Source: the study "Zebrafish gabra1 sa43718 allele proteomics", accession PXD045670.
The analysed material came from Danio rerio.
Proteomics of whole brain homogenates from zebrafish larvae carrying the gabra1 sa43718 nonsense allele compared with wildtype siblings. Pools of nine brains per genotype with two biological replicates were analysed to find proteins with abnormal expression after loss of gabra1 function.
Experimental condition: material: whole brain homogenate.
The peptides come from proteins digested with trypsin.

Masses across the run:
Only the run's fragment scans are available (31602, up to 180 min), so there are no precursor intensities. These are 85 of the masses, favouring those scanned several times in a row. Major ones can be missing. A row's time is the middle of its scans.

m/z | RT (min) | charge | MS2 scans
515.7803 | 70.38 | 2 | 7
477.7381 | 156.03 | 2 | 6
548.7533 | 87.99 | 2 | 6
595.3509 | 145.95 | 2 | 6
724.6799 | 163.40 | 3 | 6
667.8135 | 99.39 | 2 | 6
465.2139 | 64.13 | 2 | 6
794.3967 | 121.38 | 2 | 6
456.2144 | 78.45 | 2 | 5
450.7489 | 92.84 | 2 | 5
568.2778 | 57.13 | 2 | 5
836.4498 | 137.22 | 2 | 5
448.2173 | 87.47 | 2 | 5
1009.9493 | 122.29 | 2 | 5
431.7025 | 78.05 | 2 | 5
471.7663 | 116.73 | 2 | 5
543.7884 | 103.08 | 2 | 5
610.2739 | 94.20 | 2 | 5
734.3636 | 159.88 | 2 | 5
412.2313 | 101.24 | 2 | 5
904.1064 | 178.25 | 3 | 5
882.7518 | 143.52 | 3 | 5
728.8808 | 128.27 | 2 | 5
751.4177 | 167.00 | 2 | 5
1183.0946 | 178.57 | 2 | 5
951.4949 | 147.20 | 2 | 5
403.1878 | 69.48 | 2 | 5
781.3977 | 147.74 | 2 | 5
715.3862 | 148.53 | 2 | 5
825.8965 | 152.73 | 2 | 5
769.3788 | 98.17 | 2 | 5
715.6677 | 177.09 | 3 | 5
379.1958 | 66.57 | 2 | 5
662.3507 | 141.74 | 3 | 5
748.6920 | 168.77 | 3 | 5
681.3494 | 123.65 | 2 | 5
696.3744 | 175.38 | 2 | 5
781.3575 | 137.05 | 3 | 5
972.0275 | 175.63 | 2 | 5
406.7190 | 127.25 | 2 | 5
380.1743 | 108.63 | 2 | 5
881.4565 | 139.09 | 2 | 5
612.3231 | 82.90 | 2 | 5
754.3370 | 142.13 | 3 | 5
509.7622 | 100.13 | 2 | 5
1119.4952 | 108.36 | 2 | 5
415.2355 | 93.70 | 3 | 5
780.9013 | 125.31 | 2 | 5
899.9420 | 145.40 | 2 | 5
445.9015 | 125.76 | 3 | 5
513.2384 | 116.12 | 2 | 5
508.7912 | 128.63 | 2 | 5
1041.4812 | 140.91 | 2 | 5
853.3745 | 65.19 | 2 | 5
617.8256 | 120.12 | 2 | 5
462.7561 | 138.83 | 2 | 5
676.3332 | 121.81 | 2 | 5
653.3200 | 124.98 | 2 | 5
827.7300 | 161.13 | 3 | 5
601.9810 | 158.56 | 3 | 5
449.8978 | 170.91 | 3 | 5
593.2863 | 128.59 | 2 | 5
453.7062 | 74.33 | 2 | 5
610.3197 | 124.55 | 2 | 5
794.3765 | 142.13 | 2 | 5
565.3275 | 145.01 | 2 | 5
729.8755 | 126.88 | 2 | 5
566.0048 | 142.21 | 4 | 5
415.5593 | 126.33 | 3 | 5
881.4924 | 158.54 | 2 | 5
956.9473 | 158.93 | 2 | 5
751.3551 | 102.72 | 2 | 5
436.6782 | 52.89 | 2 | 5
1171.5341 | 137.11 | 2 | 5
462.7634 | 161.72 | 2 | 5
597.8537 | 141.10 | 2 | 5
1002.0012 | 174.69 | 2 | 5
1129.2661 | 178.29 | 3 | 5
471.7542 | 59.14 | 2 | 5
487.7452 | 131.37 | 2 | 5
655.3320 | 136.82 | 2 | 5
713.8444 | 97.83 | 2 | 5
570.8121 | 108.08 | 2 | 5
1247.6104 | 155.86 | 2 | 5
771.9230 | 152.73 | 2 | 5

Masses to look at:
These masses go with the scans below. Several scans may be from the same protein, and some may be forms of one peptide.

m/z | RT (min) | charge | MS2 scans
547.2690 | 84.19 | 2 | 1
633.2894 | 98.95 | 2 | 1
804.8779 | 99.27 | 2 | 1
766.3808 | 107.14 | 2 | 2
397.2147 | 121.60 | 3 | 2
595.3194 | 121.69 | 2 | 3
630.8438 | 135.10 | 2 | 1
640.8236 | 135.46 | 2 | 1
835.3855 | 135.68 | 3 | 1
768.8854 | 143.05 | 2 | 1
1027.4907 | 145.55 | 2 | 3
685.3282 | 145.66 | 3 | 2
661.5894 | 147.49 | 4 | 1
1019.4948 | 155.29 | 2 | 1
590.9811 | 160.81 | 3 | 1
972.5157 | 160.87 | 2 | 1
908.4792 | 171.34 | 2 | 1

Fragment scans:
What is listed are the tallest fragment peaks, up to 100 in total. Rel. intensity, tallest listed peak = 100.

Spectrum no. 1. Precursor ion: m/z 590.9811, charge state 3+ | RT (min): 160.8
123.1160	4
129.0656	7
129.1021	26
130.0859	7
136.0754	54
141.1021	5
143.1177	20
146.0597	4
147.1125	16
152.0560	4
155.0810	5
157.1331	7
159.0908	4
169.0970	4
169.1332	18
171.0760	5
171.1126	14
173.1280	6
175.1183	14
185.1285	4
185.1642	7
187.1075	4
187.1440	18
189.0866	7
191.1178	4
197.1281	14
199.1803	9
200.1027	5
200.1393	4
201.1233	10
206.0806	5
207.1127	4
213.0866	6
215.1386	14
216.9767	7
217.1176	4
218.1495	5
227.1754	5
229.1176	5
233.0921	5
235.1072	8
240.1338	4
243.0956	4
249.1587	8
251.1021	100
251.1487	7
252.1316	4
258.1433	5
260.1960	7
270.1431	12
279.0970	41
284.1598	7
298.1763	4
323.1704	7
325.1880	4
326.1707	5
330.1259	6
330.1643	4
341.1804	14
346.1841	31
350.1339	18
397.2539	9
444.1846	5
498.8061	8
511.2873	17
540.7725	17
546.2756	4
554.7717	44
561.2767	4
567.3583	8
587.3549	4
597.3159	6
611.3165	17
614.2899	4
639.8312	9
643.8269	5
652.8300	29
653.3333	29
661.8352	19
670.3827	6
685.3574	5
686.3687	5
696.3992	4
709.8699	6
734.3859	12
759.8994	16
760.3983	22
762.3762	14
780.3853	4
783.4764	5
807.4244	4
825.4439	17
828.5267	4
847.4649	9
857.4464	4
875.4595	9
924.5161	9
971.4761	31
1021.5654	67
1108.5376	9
Assignment: DYAVSTIPVEEGLHLK (99%)
Protein: N(G),N(G)-dimethylarginine dimethylaminohydrolase 1 (ddah1, Q6NUW4)
Ions assigned: 147.11: y(1), 260.20: y(2), 397.25: y(3), 567.36: y(5), 696.40: y(6), 825.44: y(7), 924.52: y(8), 1021.57: y(9), 511.29: y(9)++, 279.10: b(2), 350.13: b(3), 129.10: y(1)-H2O, 130.09: y(1)-NH3, 251.10: a(2), 240.13: internal-AVS-H2O, 258.14: internal-AVS, 326.17: internal-PVE, 136.08: immonium Y

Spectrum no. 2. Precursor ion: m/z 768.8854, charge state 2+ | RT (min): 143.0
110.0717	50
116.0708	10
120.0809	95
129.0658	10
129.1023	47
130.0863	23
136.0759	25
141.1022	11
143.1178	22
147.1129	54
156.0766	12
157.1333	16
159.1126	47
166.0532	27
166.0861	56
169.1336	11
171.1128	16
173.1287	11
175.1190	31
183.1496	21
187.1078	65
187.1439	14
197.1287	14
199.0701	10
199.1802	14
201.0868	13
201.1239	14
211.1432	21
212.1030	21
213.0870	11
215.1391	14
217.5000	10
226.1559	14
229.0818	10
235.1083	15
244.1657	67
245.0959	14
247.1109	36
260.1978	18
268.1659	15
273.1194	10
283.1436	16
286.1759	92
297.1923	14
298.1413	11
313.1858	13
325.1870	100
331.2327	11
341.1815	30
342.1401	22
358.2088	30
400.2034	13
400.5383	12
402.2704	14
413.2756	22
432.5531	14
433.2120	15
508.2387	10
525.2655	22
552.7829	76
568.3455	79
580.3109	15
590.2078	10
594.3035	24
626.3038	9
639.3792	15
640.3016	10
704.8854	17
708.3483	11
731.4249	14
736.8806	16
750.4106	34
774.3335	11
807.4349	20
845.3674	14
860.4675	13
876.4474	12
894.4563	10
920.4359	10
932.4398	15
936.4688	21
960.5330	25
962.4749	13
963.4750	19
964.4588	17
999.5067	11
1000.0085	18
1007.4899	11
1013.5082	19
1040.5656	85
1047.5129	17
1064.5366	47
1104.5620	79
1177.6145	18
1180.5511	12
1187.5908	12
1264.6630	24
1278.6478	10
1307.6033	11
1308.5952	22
Assignment: SVVM[Oxidation]PM[Oxidation]ESEIAALK (99%)
Protein: Rab GTPase-binding effector protein 1 isoform 1 (rabep1, A0AB13A9T3)
Ions assigned: 147.11: y(1), 260.20: y(2), 331.23: y(3), 402.27: y(4), 731.42: y(7), 860.47: y(8), 1104.56: y(10), 552.78: y(10)++, 626.30: y(11)++, 187.11: b(2), 286.18: b(3), 433.21: b(4), 129.10: y(1)-H2O, 130.09: y(1)-NH3, 1040.57: y(10)-CH4SO, 1187.59: y(11)-CH4SO, 594.30: y(11)-CH4SO++, 268.17: b(3)-H2O, 159.11: a(2), 590.21: internal-PM[Oxidation]ESE

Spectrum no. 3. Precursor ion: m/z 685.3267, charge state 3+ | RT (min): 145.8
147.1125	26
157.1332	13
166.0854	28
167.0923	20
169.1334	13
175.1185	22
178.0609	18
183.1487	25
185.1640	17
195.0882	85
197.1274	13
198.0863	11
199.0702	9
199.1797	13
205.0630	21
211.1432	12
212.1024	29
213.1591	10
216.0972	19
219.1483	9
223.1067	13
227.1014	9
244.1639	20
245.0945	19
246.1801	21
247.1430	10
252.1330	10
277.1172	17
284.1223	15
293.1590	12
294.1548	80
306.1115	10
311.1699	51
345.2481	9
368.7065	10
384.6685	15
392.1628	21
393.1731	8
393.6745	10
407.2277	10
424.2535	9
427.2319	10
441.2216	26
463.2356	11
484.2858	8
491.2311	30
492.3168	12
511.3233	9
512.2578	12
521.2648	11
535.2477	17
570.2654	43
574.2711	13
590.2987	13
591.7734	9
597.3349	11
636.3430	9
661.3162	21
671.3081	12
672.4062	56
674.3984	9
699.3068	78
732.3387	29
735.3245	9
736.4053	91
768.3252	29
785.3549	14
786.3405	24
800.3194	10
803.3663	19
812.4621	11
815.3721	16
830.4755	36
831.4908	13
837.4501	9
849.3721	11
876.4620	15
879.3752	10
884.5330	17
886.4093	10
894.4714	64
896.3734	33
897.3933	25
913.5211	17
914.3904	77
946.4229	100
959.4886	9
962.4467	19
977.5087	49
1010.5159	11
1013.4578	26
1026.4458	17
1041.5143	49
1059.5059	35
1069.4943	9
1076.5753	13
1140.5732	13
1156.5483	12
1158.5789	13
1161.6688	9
Assignment: GHVFEESQVM[Oxidation]GTPM[Oxidation]FVVK (99%)
Protein: Elongation factor 2b (eef2b, Q6P3J5)
Ions assigned: 147.11: y(1), 246.18: y(2), 345.25: y(3), 492.32: y(4), 736.41: y(6), 368.71: y(6)++, 837.45: y(7), 894.47: y(8), 1041.51: y(9), 1140.57: y(10), 195.09: b(2), 294.15: b(3), 441.22: b(4), 570.27: b(5), 699.31: b(6), 786.34: b(7), 393.67: b(7)++, 914.39: b(8), 1013.46: b(9), 672.41: y(6)-CH4SO, 830.48: y(8)-CH4SO, 876.46: y(8)-H2O, 977.51: y(9)-CH4SO, 512.26: y(9)-H2O++, 1076.58: y(10)-CH4SO, 768.33: b(7)-H2O, 384.67: b(7)-H2O++, 167.09: a(2), 671.31: a(6), 198.09: internal-SQ-H2O, 205.06: internal-M[Oxidation]G, 216.10: internal-SQ, 219.15: internal-VF-CO, 245.09: internal-PM[Oxidation], 247.14: internal-VF, 277.12: internal-FE, 306.11: internal-M[Oxidation]GT, 392.16: internal-PM[Oxidation]F, 491.23: internal-PM[Oxidation]FV, 590.30: internal-PM[Oxidation]FVV
Further peaks fit a co-eluting peptide: NPVLPNAESWDK, charge 2, m/z 685.34; its peaks: 212.10: b(2), 311.17: b(3), 424.25: b(4), 535.25: y(4), 735.32: y(6), 849.37: y(7), 946.42: y(8), 1059.51: y(9), 1158.58: y(10)

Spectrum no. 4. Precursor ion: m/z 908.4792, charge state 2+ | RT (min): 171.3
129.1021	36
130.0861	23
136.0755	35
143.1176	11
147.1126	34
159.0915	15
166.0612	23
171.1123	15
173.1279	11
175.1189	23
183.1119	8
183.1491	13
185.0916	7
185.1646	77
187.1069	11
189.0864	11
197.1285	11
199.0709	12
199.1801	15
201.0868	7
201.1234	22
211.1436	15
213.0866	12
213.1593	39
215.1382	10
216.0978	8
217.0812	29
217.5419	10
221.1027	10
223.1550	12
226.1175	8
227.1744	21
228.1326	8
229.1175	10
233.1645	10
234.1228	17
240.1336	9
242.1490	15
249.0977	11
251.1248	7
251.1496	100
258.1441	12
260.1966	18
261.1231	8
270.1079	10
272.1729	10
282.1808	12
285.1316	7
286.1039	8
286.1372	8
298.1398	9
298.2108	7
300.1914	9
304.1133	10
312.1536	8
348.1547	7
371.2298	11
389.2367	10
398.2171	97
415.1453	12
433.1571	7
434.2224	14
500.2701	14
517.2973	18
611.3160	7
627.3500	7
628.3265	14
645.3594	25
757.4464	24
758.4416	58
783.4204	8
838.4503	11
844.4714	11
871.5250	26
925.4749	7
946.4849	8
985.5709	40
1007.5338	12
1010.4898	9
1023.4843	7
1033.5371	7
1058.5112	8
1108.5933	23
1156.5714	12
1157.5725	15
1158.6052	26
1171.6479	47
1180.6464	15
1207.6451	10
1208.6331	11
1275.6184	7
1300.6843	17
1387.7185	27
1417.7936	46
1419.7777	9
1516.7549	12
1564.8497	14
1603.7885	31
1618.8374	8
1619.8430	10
Assignment: LVSESEWNLLQQELK (99%)
Protein: Rab GTPase-binding effector protein 1 isoform 1 (rabep1, A0AB13A9T3)
Ions assigned: 147.11: y(1), 260.20: y(2), 389.24: y(3), 517.30: y(4), 645.36: y(5), 758.44: y(6), 871.53: y(7), 985.57: y(8), 1171.65: y(9), 1300.68: y(10), 1387.72: y(11), 1516.75: y(12), 1603.79: y(13), 213.16: b(2), 300.19: b(3), 1058.51: b(9), 129.10: y(1)-H2O, 130.09: y(1)-NH3, 371.23: y(3)-H2O, 500.27: y(4)-NH3, 627.35: y(5)-H2O, 628.33: y(5)-NH3, 282.18: b(3)-H2O, 185.16: a(2), 286.10: internal-SES-H2O, 304.11: internal-SES, 433.16: internal-SESE, 159.09: immonium W
Further peaks fit a co-eluting peptide: IHFPLVTYSPIISAEK, charge 2, m/z 908.01; its peaks: 251.15: b(2), 398.22: b(3), 434.22: y(4), 757.45: y(7), 844.47: y(8), 1007.53: y(9), 1108.59: y(10), 1417.79: y(13), 1564.85: y(14)

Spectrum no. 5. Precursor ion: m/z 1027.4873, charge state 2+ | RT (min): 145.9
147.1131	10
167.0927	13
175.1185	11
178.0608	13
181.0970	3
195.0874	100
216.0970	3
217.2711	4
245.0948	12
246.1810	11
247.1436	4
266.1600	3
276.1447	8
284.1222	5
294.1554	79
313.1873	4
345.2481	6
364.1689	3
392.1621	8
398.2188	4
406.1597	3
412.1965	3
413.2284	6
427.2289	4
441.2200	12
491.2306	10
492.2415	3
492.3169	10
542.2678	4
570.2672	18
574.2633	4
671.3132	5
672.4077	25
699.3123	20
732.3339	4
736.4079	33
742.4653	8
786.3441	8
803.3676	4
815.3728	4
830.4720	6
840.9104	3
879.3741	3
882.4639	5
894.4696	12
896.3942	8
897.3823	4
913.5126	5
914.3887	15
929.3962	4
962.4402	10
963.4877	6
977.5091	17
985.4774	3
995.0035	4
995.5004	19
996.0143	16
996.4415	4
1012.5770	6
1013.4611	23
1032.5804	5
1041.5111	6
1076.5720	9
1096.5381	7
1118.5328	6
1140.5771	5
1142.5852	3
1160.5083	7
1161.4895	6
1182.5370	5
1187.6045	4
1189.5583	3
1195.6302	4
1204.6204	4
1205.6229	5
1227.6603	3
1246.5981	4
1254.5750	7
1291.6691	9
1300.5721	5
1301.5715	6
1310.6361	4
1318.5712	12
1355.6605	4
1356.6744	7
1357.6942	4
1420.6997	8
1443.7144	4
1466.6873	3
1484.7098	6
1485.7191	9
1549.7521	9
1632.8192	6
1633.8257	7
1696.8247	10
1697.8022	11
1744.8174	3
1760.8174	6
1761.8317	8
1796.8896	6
The same neutral mass as scan 3, in a different charge state and at about the same time. The peaks in common include scan 3's y(1), y(2), y(3), y(4), y(6), y(8), y(9) and y(10).
Assignment: GHVFEESQVM[Oxidation]GTPM[Oxidation]FVVK (99%)
Protein: Elongation factor 2b (eef2b, Q6P3J5)
Ions assigned: 147.11: y(1), 246.18: y(2), 345.25: y(3), 492.32: y(4), 736.41: y(6), 894.47: y(8), 1041.51: y(9), 1140.58: y(10), 1355.66: y(12), 1484.71: y(13), 1760.82: y(15), 195.09: b(2), 294.16: b(3), 441.22: b(4), 570.27: b(5), 699.31: b(6), 786.34: b(7), 914.39: b(8), 1013.46: b(9), 1160.51: b(10), 1318.57: b(12), 672.41: y(6)-CH4SO, 830.47: y(8)-CH4SO, 977.51: y(9)-CH4SO, 1076.57: y(10)-CH4SO, 1291.67: y(12)-CH4SO, 1466.69: y(13)-H2O, 1549.75: y(14)-CH4SO, 1696.82: y(15)-CH4SO, 276.14: b(3)-H2O, 896.39: b(8)-H2O, 897.38: b(8)-NH3, 996.44: b(9)-NH3, 1254.58: b(12)-CH4SO, 1300.57: b(12)-H2O, 167.09: a(2), 266.16: a(3), 413.23: a(4), 542.27: a(5), 671.31: a(6), 985.48: a(9), 216.10: internal-SQ, 245.09: internal-PM[Oxidation], 247.14: internal-VF, 392.16: internal-PM[Oxidation]F, 406.16: internal-FEE, 491.23: internal-PM[Oxidation]FV, 1301.57: b(12)-H2O isotope, 1356.67: y(12) isotope, 1485.72: y(13) isotope, 1761.83: y(15) isotope

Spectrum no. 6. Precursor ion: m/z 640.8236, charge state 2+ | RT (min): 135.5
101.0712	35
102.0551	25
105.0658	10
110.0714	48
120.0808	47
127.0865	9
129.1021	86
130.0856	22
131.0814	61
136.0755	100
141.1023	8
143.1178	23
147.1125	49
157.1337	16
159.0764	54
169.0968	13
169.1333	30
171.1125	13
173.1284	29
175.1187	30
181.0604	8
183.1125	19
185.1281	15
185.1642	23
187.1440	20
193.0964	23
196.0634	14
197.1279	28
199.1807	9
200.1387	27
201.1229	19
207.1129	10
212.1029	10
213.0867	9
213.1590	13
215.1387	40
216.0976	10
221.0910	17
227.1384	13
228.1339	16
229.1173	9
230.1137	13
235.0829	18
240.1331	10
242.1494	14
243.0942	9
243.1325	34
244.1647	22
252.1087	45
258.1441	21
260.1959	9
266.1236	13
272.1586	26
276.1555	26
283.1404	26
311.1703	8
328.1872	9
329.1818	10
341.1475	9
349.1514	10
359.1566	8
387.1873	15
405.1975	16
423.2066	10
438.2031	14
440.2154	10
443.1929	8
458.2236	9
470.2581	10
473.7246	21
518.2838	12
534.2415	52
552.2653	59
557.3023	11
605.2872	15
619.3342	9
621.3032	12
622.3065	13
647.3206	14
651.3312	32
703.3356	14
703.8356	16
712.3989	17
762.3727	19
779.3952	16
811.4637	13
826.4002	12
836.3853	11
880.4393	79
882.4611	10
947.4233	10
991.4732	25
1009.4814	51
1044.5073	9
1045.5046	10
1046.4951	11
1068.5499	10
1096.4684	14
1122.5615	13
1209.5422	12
Assignment: SALETQVFEEK (99%)
Protein: Rab GTPase-binding effector protein 1 isoform 1 (rabep1, A0AB13A9T3)
Ions assigned: 147.11: y(1), 276.16: y(2), 405.20: y(3), 552.27: y(4), 651.33: y(5), 779.40: y(6), 880.44: y(7), 1009.48: y(8), 1122.56: y(9), 159.08: b(2), 272.16: b(3), 129.10: y(1)-H2O, 130.09: y(1)-NH3, 258.14: y(2)-H2O, 387.19: y(3)-H2O, 762.37: y(6)-NH3, 991.47: y(8)-H2O, 131.08: a(2), 244.16: a(3), 311.17: internal-TQV-H2O, 329.18: internal-TQV, 341.15: internal-ETQ-H2O, 359.16: internal-ETQ, 458.22: internal-ETQV, 101.07: immonium Q, 102.06: immonium E, 120.08: immonium F

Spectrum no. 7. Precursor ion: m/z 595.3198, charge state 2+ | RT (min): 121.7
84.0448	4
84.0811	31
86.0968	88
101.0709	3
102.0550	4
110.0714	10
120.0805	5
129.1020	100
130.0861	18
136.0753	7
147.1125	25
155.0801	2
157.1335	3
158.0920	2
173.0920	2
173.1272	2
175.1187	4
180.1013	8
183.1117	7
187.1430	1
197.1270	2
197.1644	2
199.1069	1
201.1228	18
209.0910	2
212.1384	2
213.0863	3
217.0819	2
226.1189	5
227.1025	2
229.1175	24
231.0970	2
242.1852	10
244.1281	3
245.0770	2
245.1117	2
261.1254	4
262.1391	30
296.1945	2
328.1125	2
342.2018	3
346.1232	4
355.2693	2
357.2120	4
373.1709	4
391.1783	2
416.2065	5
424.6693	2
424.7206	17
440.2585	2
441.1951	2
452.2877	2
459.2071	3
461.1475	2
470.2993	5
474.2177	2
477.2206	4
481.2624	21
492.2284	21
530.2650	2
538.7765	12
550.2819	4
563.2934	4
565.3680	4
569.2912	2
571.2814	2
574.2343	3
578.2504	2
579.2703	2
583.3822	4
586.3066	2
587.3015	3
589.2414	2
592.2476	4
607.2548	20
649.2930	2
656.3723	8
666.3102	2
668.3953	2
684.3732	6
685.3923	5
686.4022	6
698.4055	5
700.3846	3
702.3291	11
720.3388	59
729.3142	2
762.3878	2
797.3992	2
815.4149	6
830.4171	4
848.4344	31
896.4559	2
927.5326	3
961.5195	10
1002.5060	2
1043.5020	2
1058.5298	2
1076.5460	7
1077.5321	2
Assignment: LDIKLDTEDK (99%)
Protein: Elongation factor 2b (eef2b, Q6P3J5)
Ions assigned: 147.11: y(1), 262.14: y(2), 391.18: y(3), 492.23: y(4), 607.25: y(5), 720.34: y(6), 848.43: y(7), 424.72: y(7)++, 961.52: y(8), 481.26: y(8)++, 1076.55: y(9), 538.78: y(9)++, 229.12: b(2), 342.20: b(3), 470.30: b(4), 583.38: b(5), 698.41: b(6), 129.10: y(1)-H2O, 130.09: y(1)-NH3, 244.13: y(2)-H2O, 245.11: y(2)-NH3, 373.17: y(3)-H2O, 474.22: y(4)-H2O, 589.24: y(5)-H2O, 702.33: y(6)-H2O, 830.42: y(7)-H2O, 416.21: y(7)-NH3++, 1058.53: y(9)-H2O, 530.27: y(9)-NH3++, 452.29: b(4)-H2O, 565.37: b(5)-H2O, 201.12: a(2), 586.31: parent-H2O++, 213.09: internal-TE-H2O, 217.08: internal-DT, 231.10: internal-TE, 242.19: internal-IK, 245.08: internal-ED, 328.11: internal-DTE-H2O, 346.12: internal-DTE, 355.27: internal-IKL, 357.21: internal-DIK, 459.21: internal-LDTE, 461.15: internal-DTED, 84.04: immonium E-H2O, 84.08: immonium K-NH3, 86.10: immonium L/I, 102.06: immonium E

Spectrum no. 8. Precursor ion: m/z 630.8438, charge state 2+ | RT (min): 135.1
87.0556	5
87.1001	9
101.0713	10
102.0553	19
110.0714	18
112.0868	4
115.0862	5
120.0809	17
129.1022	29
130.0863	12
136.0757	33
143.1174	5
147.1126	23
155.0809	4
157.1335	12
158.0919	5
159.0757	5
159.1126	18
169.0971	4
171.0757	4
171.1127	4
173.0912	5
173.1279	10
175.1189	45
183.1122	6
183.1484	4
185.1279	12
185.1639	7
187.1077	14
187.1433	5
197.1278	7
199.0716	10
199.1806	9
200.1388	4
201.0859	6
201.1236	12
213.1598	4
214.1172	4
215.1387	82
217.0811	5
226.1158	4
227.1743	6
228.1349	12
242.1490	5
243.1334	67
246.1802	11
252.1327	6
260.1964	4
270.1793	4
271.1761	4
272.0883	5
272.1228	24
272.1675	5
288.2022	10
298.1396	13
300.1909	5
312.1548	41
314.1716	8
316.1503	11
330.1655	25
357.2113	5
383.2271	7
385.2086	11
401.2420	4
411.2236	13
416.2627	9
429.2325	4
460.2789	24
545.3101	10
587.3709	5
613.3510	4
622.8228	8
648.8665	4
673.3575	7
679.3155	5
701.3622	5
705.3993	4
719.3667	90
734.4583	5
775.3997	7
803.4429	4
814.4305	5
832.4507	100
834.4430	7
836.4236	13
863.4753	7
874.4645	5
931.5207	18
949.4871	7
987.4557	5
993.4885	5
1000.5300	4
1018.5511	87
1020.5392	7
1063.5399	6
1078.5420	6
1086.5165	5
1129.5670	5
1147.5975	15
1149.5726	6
Assignment: IESVLSSEQLR (99%)
Protein: Rab GTPase-binding effector protein 1 isoform 1 (rabep1, A0AB13A9T3)
Ions assigned: 175.12: y(1), 288.20: y(2), 416.26: y(3), 719.37: y(6), 832.45: y(7), 931.52: y(8), 1018.55: y(9), 1147.60: y(10), 243.13: b(2), 330.17: b(3), 429.23: b(4), 158.09: y(1)-NH3, 271.18: y(2)-NH3, 701.36: y(6)-H2O, 312.15: b(3)-H2O, 411.22: b(4)-H2O, 215.14: a(2), 401.24: a(4), 159.11: internal-SV-CO, 169.10: internal-SV-H2O, 173.13: internal-LS-CO, 183.11: internal-LS-H2O, 185.16: internal-VL-CO, 187.11: internal-SV, 199.07: internal-ES-H2O, 201.12: internal-LS, 213.16: internal-VL, 217.08: internal-ES, 242.15: internal-QL, 298.14: internal-ESV-H2O, 300.19: internal-SVL, 316.15: internal-ESV, 101.07: immonium Q, 102.06: immonium E, 112.09: immonium R-NH3

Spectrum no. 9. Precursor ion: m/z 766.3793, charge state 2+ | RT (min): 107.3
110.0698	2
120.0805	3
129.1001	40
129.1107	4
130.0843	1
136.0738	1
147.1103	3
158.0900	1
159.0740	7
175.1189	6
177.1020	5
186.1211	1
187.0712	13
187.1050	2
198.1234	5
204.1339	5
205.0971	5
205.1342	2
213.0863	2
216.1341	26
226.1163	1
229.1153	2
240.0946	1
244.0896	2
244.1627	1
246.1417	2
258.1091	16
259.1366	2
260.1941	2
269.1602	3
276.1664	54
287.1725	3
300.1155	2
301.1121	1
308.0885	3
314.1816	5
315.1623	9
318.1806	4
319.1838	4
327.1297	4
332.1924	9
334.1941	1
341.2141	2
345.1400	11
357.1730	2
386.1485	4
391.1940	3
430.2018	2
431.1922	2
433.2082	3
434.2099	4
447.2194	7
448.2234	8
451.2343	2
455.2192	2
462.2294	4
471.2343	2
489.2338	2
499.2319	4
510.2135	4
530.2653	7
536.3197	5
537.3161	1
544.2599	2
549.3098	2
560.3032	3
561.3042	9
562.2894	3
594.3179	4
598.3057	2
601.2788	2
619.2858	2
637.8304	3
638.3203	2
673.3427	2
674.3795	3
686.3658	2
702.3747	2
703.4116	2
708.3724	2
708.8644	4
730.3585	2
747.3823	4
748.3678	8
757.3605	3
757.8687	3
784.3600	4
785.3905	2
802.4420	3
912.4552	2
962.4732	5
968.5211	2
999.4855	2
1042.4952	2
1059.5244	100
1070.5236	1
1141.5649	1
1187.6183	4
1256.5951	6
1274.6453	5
Assignment: DAASKPC[Carbamidomethyl]QIVADTR (99%)
Protein: Elongation factor 2b (eef2b, Q6P3J5)
Ions assigned: 175.12: y(1), 276.17: y(2), 391.19: y(3), 462.23: y(4), 561.30: y(5), 674.38: y(6), 802.44: y(7), 962.47: y(8), 1059.52: y(9), 530.27: y(9)++, 1187.62: y(10), 594.32: y(10)++, 1274.65: y(11), 637.83: y(11)++, 673.34: y(12)++, 708.86: y(13)++, 187.07: b(2), 258.11: b(3), 345.14: b(4), 1070.52: b(10), 1141.56: b(11), 1256.60: b(12), 158.09: y(1)-NH3, 259.14: y(2)-NH3, 1042.50: y(9)-NH3, 240.09: b(3)-H2O, 327.13: b(4)-H2O, 455.22: b(5)-H2O, 159.07: a(2), 757.87: parent-NH3++, 198.12: internal-SK-H2O, 216.13: internal-SK, 269.16: internal-ASK-H2O, 287.17: internal-ASK, 386.15: internal-PC[Carbamidomethyl]Q, 499.23: internal-PC[Carbamidomethyl]QI, 598.31: internal-PC[Carbamidomethyl]QIV

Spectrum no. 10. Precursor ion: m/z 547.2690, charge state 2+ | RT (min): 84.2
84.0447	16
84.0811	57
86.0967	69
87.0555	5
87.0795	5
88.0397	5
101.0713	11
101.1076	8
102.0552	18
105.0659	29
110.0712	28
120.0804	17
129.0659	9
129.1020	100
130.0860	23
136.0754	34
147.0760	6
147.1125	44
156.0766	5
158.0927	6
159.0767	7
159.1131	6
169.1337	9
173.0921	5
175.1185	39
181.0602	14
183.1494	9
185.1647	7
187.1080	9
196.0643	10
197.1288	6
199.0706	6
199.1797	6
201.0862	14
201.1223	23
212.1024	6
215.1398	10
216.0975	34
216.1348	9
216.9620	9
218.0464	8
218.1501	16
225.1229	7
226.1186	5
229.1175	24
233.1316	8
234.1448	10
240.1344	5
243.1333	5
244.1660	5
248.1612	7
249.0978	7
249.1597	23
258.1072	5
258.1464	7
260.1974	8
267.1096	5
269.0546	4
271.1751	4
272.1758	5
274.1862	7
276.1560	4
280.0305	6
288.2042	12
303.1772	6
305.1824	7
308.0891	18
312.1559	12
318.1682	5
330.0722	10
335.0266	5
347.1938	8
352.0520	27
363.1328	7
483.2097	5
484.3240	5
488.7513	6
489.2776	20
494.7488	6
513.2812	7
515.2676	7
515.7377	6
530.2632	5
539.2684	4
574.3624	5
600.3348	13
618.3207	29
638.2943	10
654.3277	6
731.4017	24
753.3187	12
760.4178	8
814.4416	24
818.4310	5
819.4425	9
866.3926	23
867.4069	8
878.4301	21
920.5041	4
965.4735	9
Assignment: SQM[Oxidation]LESVQR (99%)
Protein: Rab GTPase-binding effector protein 1 isoform 1 (rabep1, A0AB13A9T3)
Ions assigned: 175.12: y(1), 303.18: y(2), 489.28: y(4), 618.32: y(5), 731.40: y(6), 216.10: b(2), 363.13: b(3), 158.09: y(1)-NH3, 814.44: y(7)-CH4SO, 494.75: y(8)-H2O++, 199.07: b(2)-NH3, 515.27: parent-CH4SO++, 84.04: immonium E-H2O, 86.10: immonium L/I, 101.07: immonium Q, 102.06: immonium E

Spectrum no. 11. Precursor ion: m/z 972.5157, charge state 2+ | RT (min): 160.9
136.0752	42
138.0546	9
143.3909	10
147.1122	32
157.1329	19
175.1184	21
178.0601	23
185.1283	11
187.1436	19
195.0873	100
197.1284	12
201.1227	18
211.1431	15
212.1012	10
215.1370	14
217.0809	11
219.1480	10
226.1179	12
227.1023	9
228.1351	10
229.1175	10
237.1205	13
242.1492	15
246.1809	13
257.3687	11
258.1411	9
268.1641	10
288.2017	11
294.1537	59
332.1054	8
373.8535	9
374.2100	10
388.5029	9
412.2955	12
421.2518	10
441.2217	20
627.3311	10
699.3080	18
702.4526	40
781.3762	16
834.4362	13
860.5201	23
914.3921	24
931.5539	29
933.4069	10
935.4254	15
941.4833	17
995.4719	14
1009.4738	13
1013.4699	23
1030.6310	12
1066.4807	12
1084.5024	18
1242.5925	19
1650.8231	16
Assignment: GHVFEESQVAGTPIFVVK (99%)
Protein: a variant or close relative of Elongation factor 2b (eef2b, Q6P3J5)
Ions assigned: 147.11: y(1), 246.18: y(2), 702.45: y(6), 860.52: y(8), 931.55: y(9), 1030.63: y(10), 195.09: b(2), 294.15: b(3), 441.22: b(4), 699.31: b(6), 914.39: b(8), 1013.47: b(9), 1084.50: b(10), 1066.48: b(10)-H2O, 211.14: internal-PI, 217.08: internal-ES, 228.14: internal-QV

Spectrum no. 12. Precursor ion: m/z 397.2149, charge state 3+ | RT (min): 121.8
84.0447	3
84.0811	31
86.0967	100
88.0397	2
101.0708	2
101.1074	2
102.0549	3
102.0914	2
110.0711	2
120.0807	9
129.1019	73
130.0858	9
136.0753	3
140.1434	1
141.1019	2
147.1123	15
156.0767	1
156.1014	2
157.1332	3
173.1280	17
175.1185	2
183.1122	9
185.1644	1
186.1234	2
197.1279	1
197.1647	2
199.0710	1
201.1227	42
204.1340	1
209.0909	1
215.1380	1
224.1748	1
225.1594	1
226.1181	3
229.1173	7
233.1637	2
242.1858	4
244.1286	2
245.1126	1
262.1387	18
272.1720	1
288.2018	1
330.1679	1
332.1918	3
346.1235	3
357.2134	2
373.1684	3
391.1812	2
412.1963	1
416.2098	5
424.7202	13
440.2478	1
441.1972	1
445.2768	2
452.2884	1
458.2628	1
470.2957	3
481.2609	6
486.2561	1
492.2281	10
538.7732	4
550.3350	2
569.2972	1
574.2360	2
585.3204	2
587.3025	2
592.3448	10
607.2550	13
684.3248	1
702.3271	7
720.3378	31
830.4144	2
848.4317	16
Same neutral mass as scan 7, in a different charge state and at about the same time. Recurring here: scan 7's y(3), y(4), y(5), y(6), y(7), y(7)++, y(8)++ and y(9)++.
Assignment: LDIKLDTEDK (99%)
Protein: Elongation factor 2b (eef2b, Q6P3J5)
Ions assigned: 147.11: y(1), 262.14: y(2), 391.18: y(3), 492.23: y(4), 607.26: y(5), 720.34: y(6), 848.43: y(7), 424.72: y(7)++, 481.26: y(8)++, 538.77: y(9)++, 229.12: b(2), 470.30: b(4), 129.10: y(1)-H2O, 130.09: y(1)-NH3, 244.13: y(2)-H2O, 245.11: y(2)-NH3, 373.17: y(3)-H2O, 702.33: y(6)-H2O, 830.41: y(7)-H2O, 416.21: y(7)-NH3++, 452.29: b(4)-H2O, 201.12: a(2), 242.19: internal-IK, 346.12: internal-DTE, 357.21: internal-DIK, 458.26: internal-KLDT, 84.04: immonium E-H2O, 84.08: immonium K-NH3, 86.10: immonium L/I, 88.04: immonium D, 101.11: immonium K, 102.05: immonium E

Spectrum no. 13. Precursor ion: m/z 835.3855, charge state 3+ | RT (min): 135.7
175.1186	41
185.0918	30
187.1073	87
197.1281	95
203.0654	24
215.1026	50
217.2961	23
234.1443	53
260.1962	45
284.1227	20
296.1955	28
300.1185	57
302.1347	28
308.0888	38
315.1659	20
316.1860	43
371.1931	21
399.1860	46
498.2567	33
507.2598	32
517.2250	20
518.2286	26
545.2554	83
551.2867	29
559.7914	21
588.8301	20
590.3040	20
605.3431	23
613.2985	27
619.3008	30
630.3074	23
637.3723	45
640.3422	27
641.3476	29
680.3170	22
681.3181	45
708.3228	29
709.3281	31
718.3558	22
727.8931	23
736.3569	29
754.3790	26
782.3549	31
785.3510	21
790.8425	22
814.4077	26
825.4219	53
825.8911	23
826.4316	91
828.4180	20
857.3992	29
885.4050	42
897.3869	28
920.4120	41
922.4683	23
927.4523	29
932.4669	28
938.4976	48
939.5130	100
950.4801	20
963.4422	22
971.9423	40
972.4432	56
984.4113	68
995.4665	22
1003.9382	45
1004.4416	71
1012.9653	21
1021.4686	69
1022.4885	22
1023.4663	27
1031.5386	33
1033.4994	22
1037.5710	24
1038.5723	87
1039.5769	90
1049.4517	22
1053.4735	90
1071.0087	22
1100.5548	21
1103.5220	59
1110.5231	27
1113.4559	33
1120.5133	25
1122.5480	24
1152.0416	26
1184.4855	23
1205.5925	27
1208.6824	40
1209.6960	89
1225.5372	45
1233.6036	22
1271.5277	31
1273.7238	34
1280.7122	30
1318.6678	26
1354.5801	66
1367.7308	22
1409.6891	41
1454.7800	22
Assignment: SDPVVSYRETVSAESDQM[Oxidation]C[Carbamidomethyl]LSK (99%)
Protein: Elongation factor 2b (eef2b, Q6P3J5)
Ions assigned: 234.14: y(2), 507.26: y(4), 782.35: y(6), 897.39: y(7), 984.41: y(8), 1113.46: y(9), 1184.49: y(10), 1271.53: y(11), 1003.94: y(17)++, 1053.47: y(18)++, 203.07: b(2), 300.12: b(3), 399.19: b(4), 498.26: b(5), 1033.50: b(9), 1233.60: b(11), 718.36: y(6)-CH4SO, 920.41: y(8)-CH4SO, 1049.45: y(9)-CH4SO, 971.94: y(17)-CH4SO++, 371.19: a(4), 972.44: y(17)-CH4SO++ isotope, 1004.44: y(17)++ isotope
Further peaks fit a co-eluting peptide: DVSSAGLVIANHQDIK, charge 2, m/z 833.94; its peaks: 215.10: b(2), 260.20: y(2), 302.13: b(3), 517.23: b(6), 630.31: b(7), 640.34: y(5), 754.38: y(6), 825.42: y(7), 938.50: y(8), 1037.57: y(9)

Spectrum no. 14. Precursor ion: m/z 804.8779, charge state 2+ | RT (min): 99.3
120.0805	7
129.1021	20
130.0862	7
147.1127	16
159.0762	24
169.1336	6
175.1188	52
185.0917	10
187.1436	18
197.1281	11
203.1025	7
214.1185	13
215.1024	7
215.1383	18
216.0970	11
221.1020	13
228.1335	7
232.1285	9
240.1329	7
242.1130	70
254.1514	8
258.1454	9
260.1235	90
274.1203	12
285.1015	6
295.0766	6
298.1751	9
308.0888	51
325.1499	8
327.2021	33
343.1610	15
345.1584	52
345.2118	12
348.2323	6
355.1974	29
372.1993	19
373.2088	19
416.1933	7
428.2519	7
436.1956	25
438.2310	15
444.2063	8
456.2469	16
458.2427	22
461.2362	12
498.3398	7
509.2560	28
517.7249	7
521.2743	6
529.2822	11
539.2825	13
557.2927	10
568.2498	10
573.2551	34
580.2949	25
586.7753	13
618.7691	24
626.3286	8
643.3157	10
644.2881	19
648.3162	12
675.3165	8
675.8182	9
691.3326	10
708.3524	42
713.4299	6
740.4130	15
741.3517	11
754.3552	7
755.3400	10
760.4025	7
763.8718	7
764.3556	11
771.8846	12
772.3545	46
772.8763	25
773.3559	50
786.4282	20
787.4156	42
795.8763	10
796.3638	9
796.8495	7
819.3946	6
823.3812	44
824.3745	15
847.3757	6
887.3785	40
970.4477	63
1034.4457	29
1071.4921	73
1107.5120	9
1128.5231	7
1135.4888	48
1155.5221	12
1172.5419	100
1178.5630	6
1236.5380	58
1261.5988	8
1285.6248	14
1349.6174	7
Assignment: TGTITTFDQAHNM[Oxidation]R (99%)
Protein: Elongation factor 2b (eef2b, Q6P3J5)
Ions assigned: 175.12: y(1), 436.20: y(3), 573.26: y(4), 644.29: y(5), 772.35: y(6), 887.38: y(7), 1034.45: y(8), 517.72: y(8)++, 1135.49: y(9), 568.25: y(9)++, 1236.54: y(10), 618.77: y(10)++, 1349.62: y(11), 675.32: y(11)++, 754.36: y(13)++, 159.08: b(2), 260.12: b(3), 373.21: b(4), 372.20: y(3)-CH4SO, 509.26: y(4)-CH4SO, 580.29: y(5)-CH4SO, 708.35: y(6)-CH4SO, 823.38: y(7)-CH4SO, 970.45: y(8)-CH4SO, 1071.49: y(9)-CH4SO, 1172.54: y(10)-CH4SO, 586.78: y(10)-CH4SO++, 1285.62: y(11)-CH4SO, 643.32: y(11)-CH4SO++, 242.11: b(3)-H2O, 355.20: b(4)-H2O, 456.25: b(5)-H2O, 557.29: b(6)-H2O, 819.39: b(8)-H2O, 232.13: a(3), 345.21: a(4), 772.88: parent-CH4SO++, 795.88: parent-H2O++, 796.36: parent-NH3++, 120.08: immonium F, 675.82: y(11)++ isotope

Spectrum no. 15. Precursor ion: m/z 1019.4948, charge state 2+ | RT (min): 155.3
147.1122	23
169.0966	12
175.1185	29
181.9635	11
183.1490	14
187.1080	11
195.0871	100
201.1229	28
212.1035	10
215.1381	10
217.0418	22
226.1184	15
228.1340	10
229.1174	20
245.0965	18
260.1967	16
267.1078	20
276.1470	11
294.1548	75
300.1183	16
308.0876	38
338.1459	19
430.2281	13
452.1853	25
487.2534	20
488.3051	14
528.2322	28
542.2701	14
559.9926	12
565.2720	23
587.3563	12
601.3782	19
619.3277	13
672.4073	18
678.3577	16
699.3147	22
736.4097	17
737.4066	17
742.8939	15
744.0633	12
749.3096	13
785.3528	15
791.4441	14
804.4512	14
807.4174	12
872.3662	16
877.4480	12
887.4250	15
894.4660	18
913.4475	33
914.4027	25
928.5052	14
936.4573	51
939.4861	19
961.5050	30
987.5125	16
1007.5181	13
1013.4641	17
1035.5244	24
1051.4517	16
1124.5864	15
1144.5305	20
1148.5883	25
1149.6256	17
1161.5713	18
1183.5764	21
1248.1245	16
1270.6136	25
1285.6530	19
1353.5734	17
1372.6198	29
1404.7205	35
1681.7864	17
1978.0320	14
Relative to scan 3, the neutral mass is about 15.98 Da lighter. The peaks in common include scan 3's b(2), b(3), b(6), b(8), b(9), y(1), y(6) and y(8). Shifted by that mass: that scan's y(10) to 1124.59.
Assignment: GHVFEESQVMGTPM[Oxidation]FVVK (90%)
Protein: Elongation factor 2b (eef2b, Q6P3J5)
Ions assigned: 147.11: y(1), 736.41: y(6), 894.47: y(8), 1124.59: y(10), 195.09: b(2), 294.15: b(3), 699.31: b(6), 914.40: b(8), 1013.46: b(9), 1144.53: b(10), 672.41: y(6)-CH4SO, 877.45: y(8)-NH3, 1007.52: y(9)-H2O, 1404.72: y(13)-CH4SO, 913.45: y(16)-H2O++, 276.15: b(3)-H2O

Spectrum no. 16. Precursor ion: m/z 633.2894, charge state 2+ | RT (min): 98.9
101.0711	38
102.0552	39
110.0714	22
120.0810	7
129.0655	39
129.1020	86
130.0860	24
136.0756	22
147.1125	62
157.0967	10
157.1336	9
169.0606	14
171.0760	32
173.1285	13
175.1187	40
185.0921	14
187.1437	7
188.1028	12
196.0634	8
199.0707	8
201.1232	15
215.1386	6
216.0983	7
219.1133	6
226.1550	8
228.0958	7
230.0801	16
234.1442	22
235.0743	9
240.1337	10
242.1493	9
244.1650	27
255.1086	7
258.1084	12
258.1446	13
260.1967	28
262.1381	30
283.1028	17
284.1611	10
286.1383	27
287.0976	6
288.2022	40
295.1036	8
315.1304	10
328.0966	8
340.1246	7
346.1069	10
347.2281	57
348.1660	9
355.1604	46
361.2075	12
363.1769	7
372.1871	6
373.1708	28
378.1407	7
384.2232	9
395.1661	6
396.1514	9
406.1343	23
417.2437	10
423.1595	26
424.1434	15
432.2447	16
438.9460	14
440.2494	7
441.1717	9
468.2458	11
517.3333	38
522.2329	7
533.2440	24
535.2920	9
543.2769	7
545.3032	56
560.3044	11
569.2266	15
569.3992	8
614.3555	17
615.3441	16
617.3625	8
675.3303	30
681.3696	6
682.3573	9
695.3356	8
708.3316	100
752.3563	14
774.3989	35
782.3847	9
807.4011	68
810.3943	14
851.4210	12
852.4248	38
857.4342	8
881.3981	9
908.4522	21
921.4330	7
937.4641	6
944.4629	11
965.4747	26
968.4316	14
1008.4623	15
Assignment: GAESM[Oxidation]VDQAVDK (99%)
Protein: Uncharacterized protein LOC559113 (fk82c03, B8A4A8)
Ions assigned: 147.11: y(1), 262.14: y(2), 361.21: y(3), 432.24: y(4), 560.30: y(5), 675.33: y(6), 774.40: y(7), 921.43: y(8), 1008.46: y(9), 129.07: b(2), 258.11: b(3), 129.10: y(1)-H2O, 130.09: y(1)-NH3, 543.28: y(5)-NH3, 857.43: y(8)-CH4SO, 944.46: y(9)-CH4SO, 101.07: a(2), 102.06: immonium E

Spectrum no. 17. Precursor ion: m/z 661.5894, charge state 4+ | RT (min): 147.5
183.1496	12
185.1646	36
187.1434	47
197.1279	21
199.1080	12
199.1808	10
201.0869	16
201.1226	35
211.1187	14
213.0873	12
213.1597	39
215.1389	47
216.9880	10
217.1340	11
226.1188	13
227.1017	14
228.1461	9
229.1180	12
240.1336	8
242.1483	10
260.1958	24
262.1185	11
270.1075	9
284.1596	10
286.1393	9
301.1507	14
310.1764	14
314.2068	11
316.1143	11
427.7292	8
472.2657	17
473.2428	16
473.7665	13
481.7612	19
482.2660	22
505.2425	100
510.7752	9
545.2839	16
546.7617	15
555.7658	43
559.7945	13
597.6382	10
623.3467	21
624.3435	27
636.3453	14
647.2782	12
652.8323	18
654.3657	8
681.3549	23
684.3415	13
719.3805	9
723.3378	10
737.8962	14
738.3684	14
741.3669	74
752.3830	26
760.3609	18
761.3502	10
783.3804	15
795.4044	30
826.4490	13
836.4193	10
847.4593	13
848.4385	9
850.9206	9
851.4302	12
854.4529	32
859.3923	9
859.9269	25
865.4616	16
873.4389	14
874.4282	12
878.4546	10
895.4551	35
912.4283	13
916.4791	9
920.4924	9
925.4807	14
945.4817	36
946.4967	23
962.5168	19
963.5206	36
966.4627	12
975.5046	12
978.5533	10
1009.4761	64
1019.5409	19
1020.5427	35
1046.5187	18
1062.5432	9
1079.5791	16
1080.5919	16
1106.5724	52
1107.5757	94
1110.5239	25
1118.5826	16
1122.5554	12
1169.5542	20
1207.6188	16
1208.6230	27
Assignment: ARPFPDGLAEDIDKGDVSSRQELK (99%)
Protein: Elongation factor 2b (eef2b, Q6P3J5)
Ions assigned: 260.20: y(2), 847.46: y(7), 473.77: y(8)++, 1118.58: y(10), 559.79: y(10)++, 681.35: y(12)++, 737.90: y(13)++, 795.40: y(14)++, 859.93: y(15)++, 895.46: y(16)++, 1208.62: y(22)++, 228.15: b(2), 472.27: b(4), 684.34: b(6), 741.37: b(7), 854.45: b(8), 427.73: b(8)++, 925.48: b(9), 1169.55: b(11), 752.38: b(21)+++, 850.92: y(15)-H2O++, 851.43: y(15)-NH3++, 211.12: b(2)-NH3, 783.38: b(15)-NH3++, 242.15: internal-GLA, 270.11: internal-PDG, 286.14: internal-DGL, 301.15: internal-DKG, 316.11: internal-AED

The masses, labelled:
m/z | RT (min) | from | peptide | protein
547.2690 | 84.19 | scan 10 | SQM[Oxidation]LESVQR | rabep1
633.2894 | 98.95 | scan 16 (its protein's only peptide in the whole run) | GAESM[Oxidation]VDQAVDK | fk82c03 (rests on one peptide)
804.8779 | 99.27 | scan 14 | TGTITTFDQAHNM[Oxidation]R | eef2b
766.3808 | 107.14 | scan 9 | DAASKPC[Carbamidomethyl]QIVADTR | eef2b
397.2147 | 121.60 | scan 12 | LDIKLDTEDK | eef2b
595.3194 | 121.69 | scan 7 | LDIKLDTEDK | eef2b
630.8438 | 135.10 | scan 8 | IESVLSSEQLR | rabep1
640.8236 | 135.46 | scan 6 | SALETQVFEEK | rabep1
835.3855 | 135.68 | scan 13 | SDPVVSYRETVSAESDQM[Oxidation]C[Carbamidomethyl]LSK | eef2b
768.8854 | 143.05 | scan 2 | SVVM[Oxidation]PM[Oxidation]ESEIAALK | rabep1
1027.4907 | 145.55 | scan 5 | GHVFEESQVM[Oxidation]GTPM[Oxidation]FVVK | eef2b
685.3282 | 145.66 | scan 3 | GHVFEESQVM[Oxidation]GTPM[Oxidation]FVVK | eef2b
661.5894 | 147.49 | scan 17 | ARPFPDGLAEDIDKGDVSSRQELK | eef2b
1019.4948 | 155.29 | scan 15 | GHVFEESQVMGTPM[Oxidation]FVVK | eef2b
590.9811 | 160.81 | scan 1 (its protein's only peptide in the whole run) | DYAVSTIPVEEGLHLK | ddah1 (rests on one peptide)
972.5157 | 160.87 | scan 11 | GHVFEESQVAGTPIFVVK | a variant or close relative of eef2b
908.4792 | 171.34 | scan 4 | LVSESEWNLLQQELK | rabep1

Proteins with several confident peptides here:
- Scans 2, 4, 6, 8 and 10: 5 peptides of Rab GTPase-binding effector protein 1 isoform 1 (rabep1, A0AB13A9T3). These scans cover residues 184-197, 299-309, 497-511, 758-766 and 783-793 of its 854 residues.
- Scans 3, 5, 7, 9, 11, 12, 13, 14, 15 and 17: 7 peptides of Elongation factor 2b (eef2b, Q6P3J5) or of its close relatives.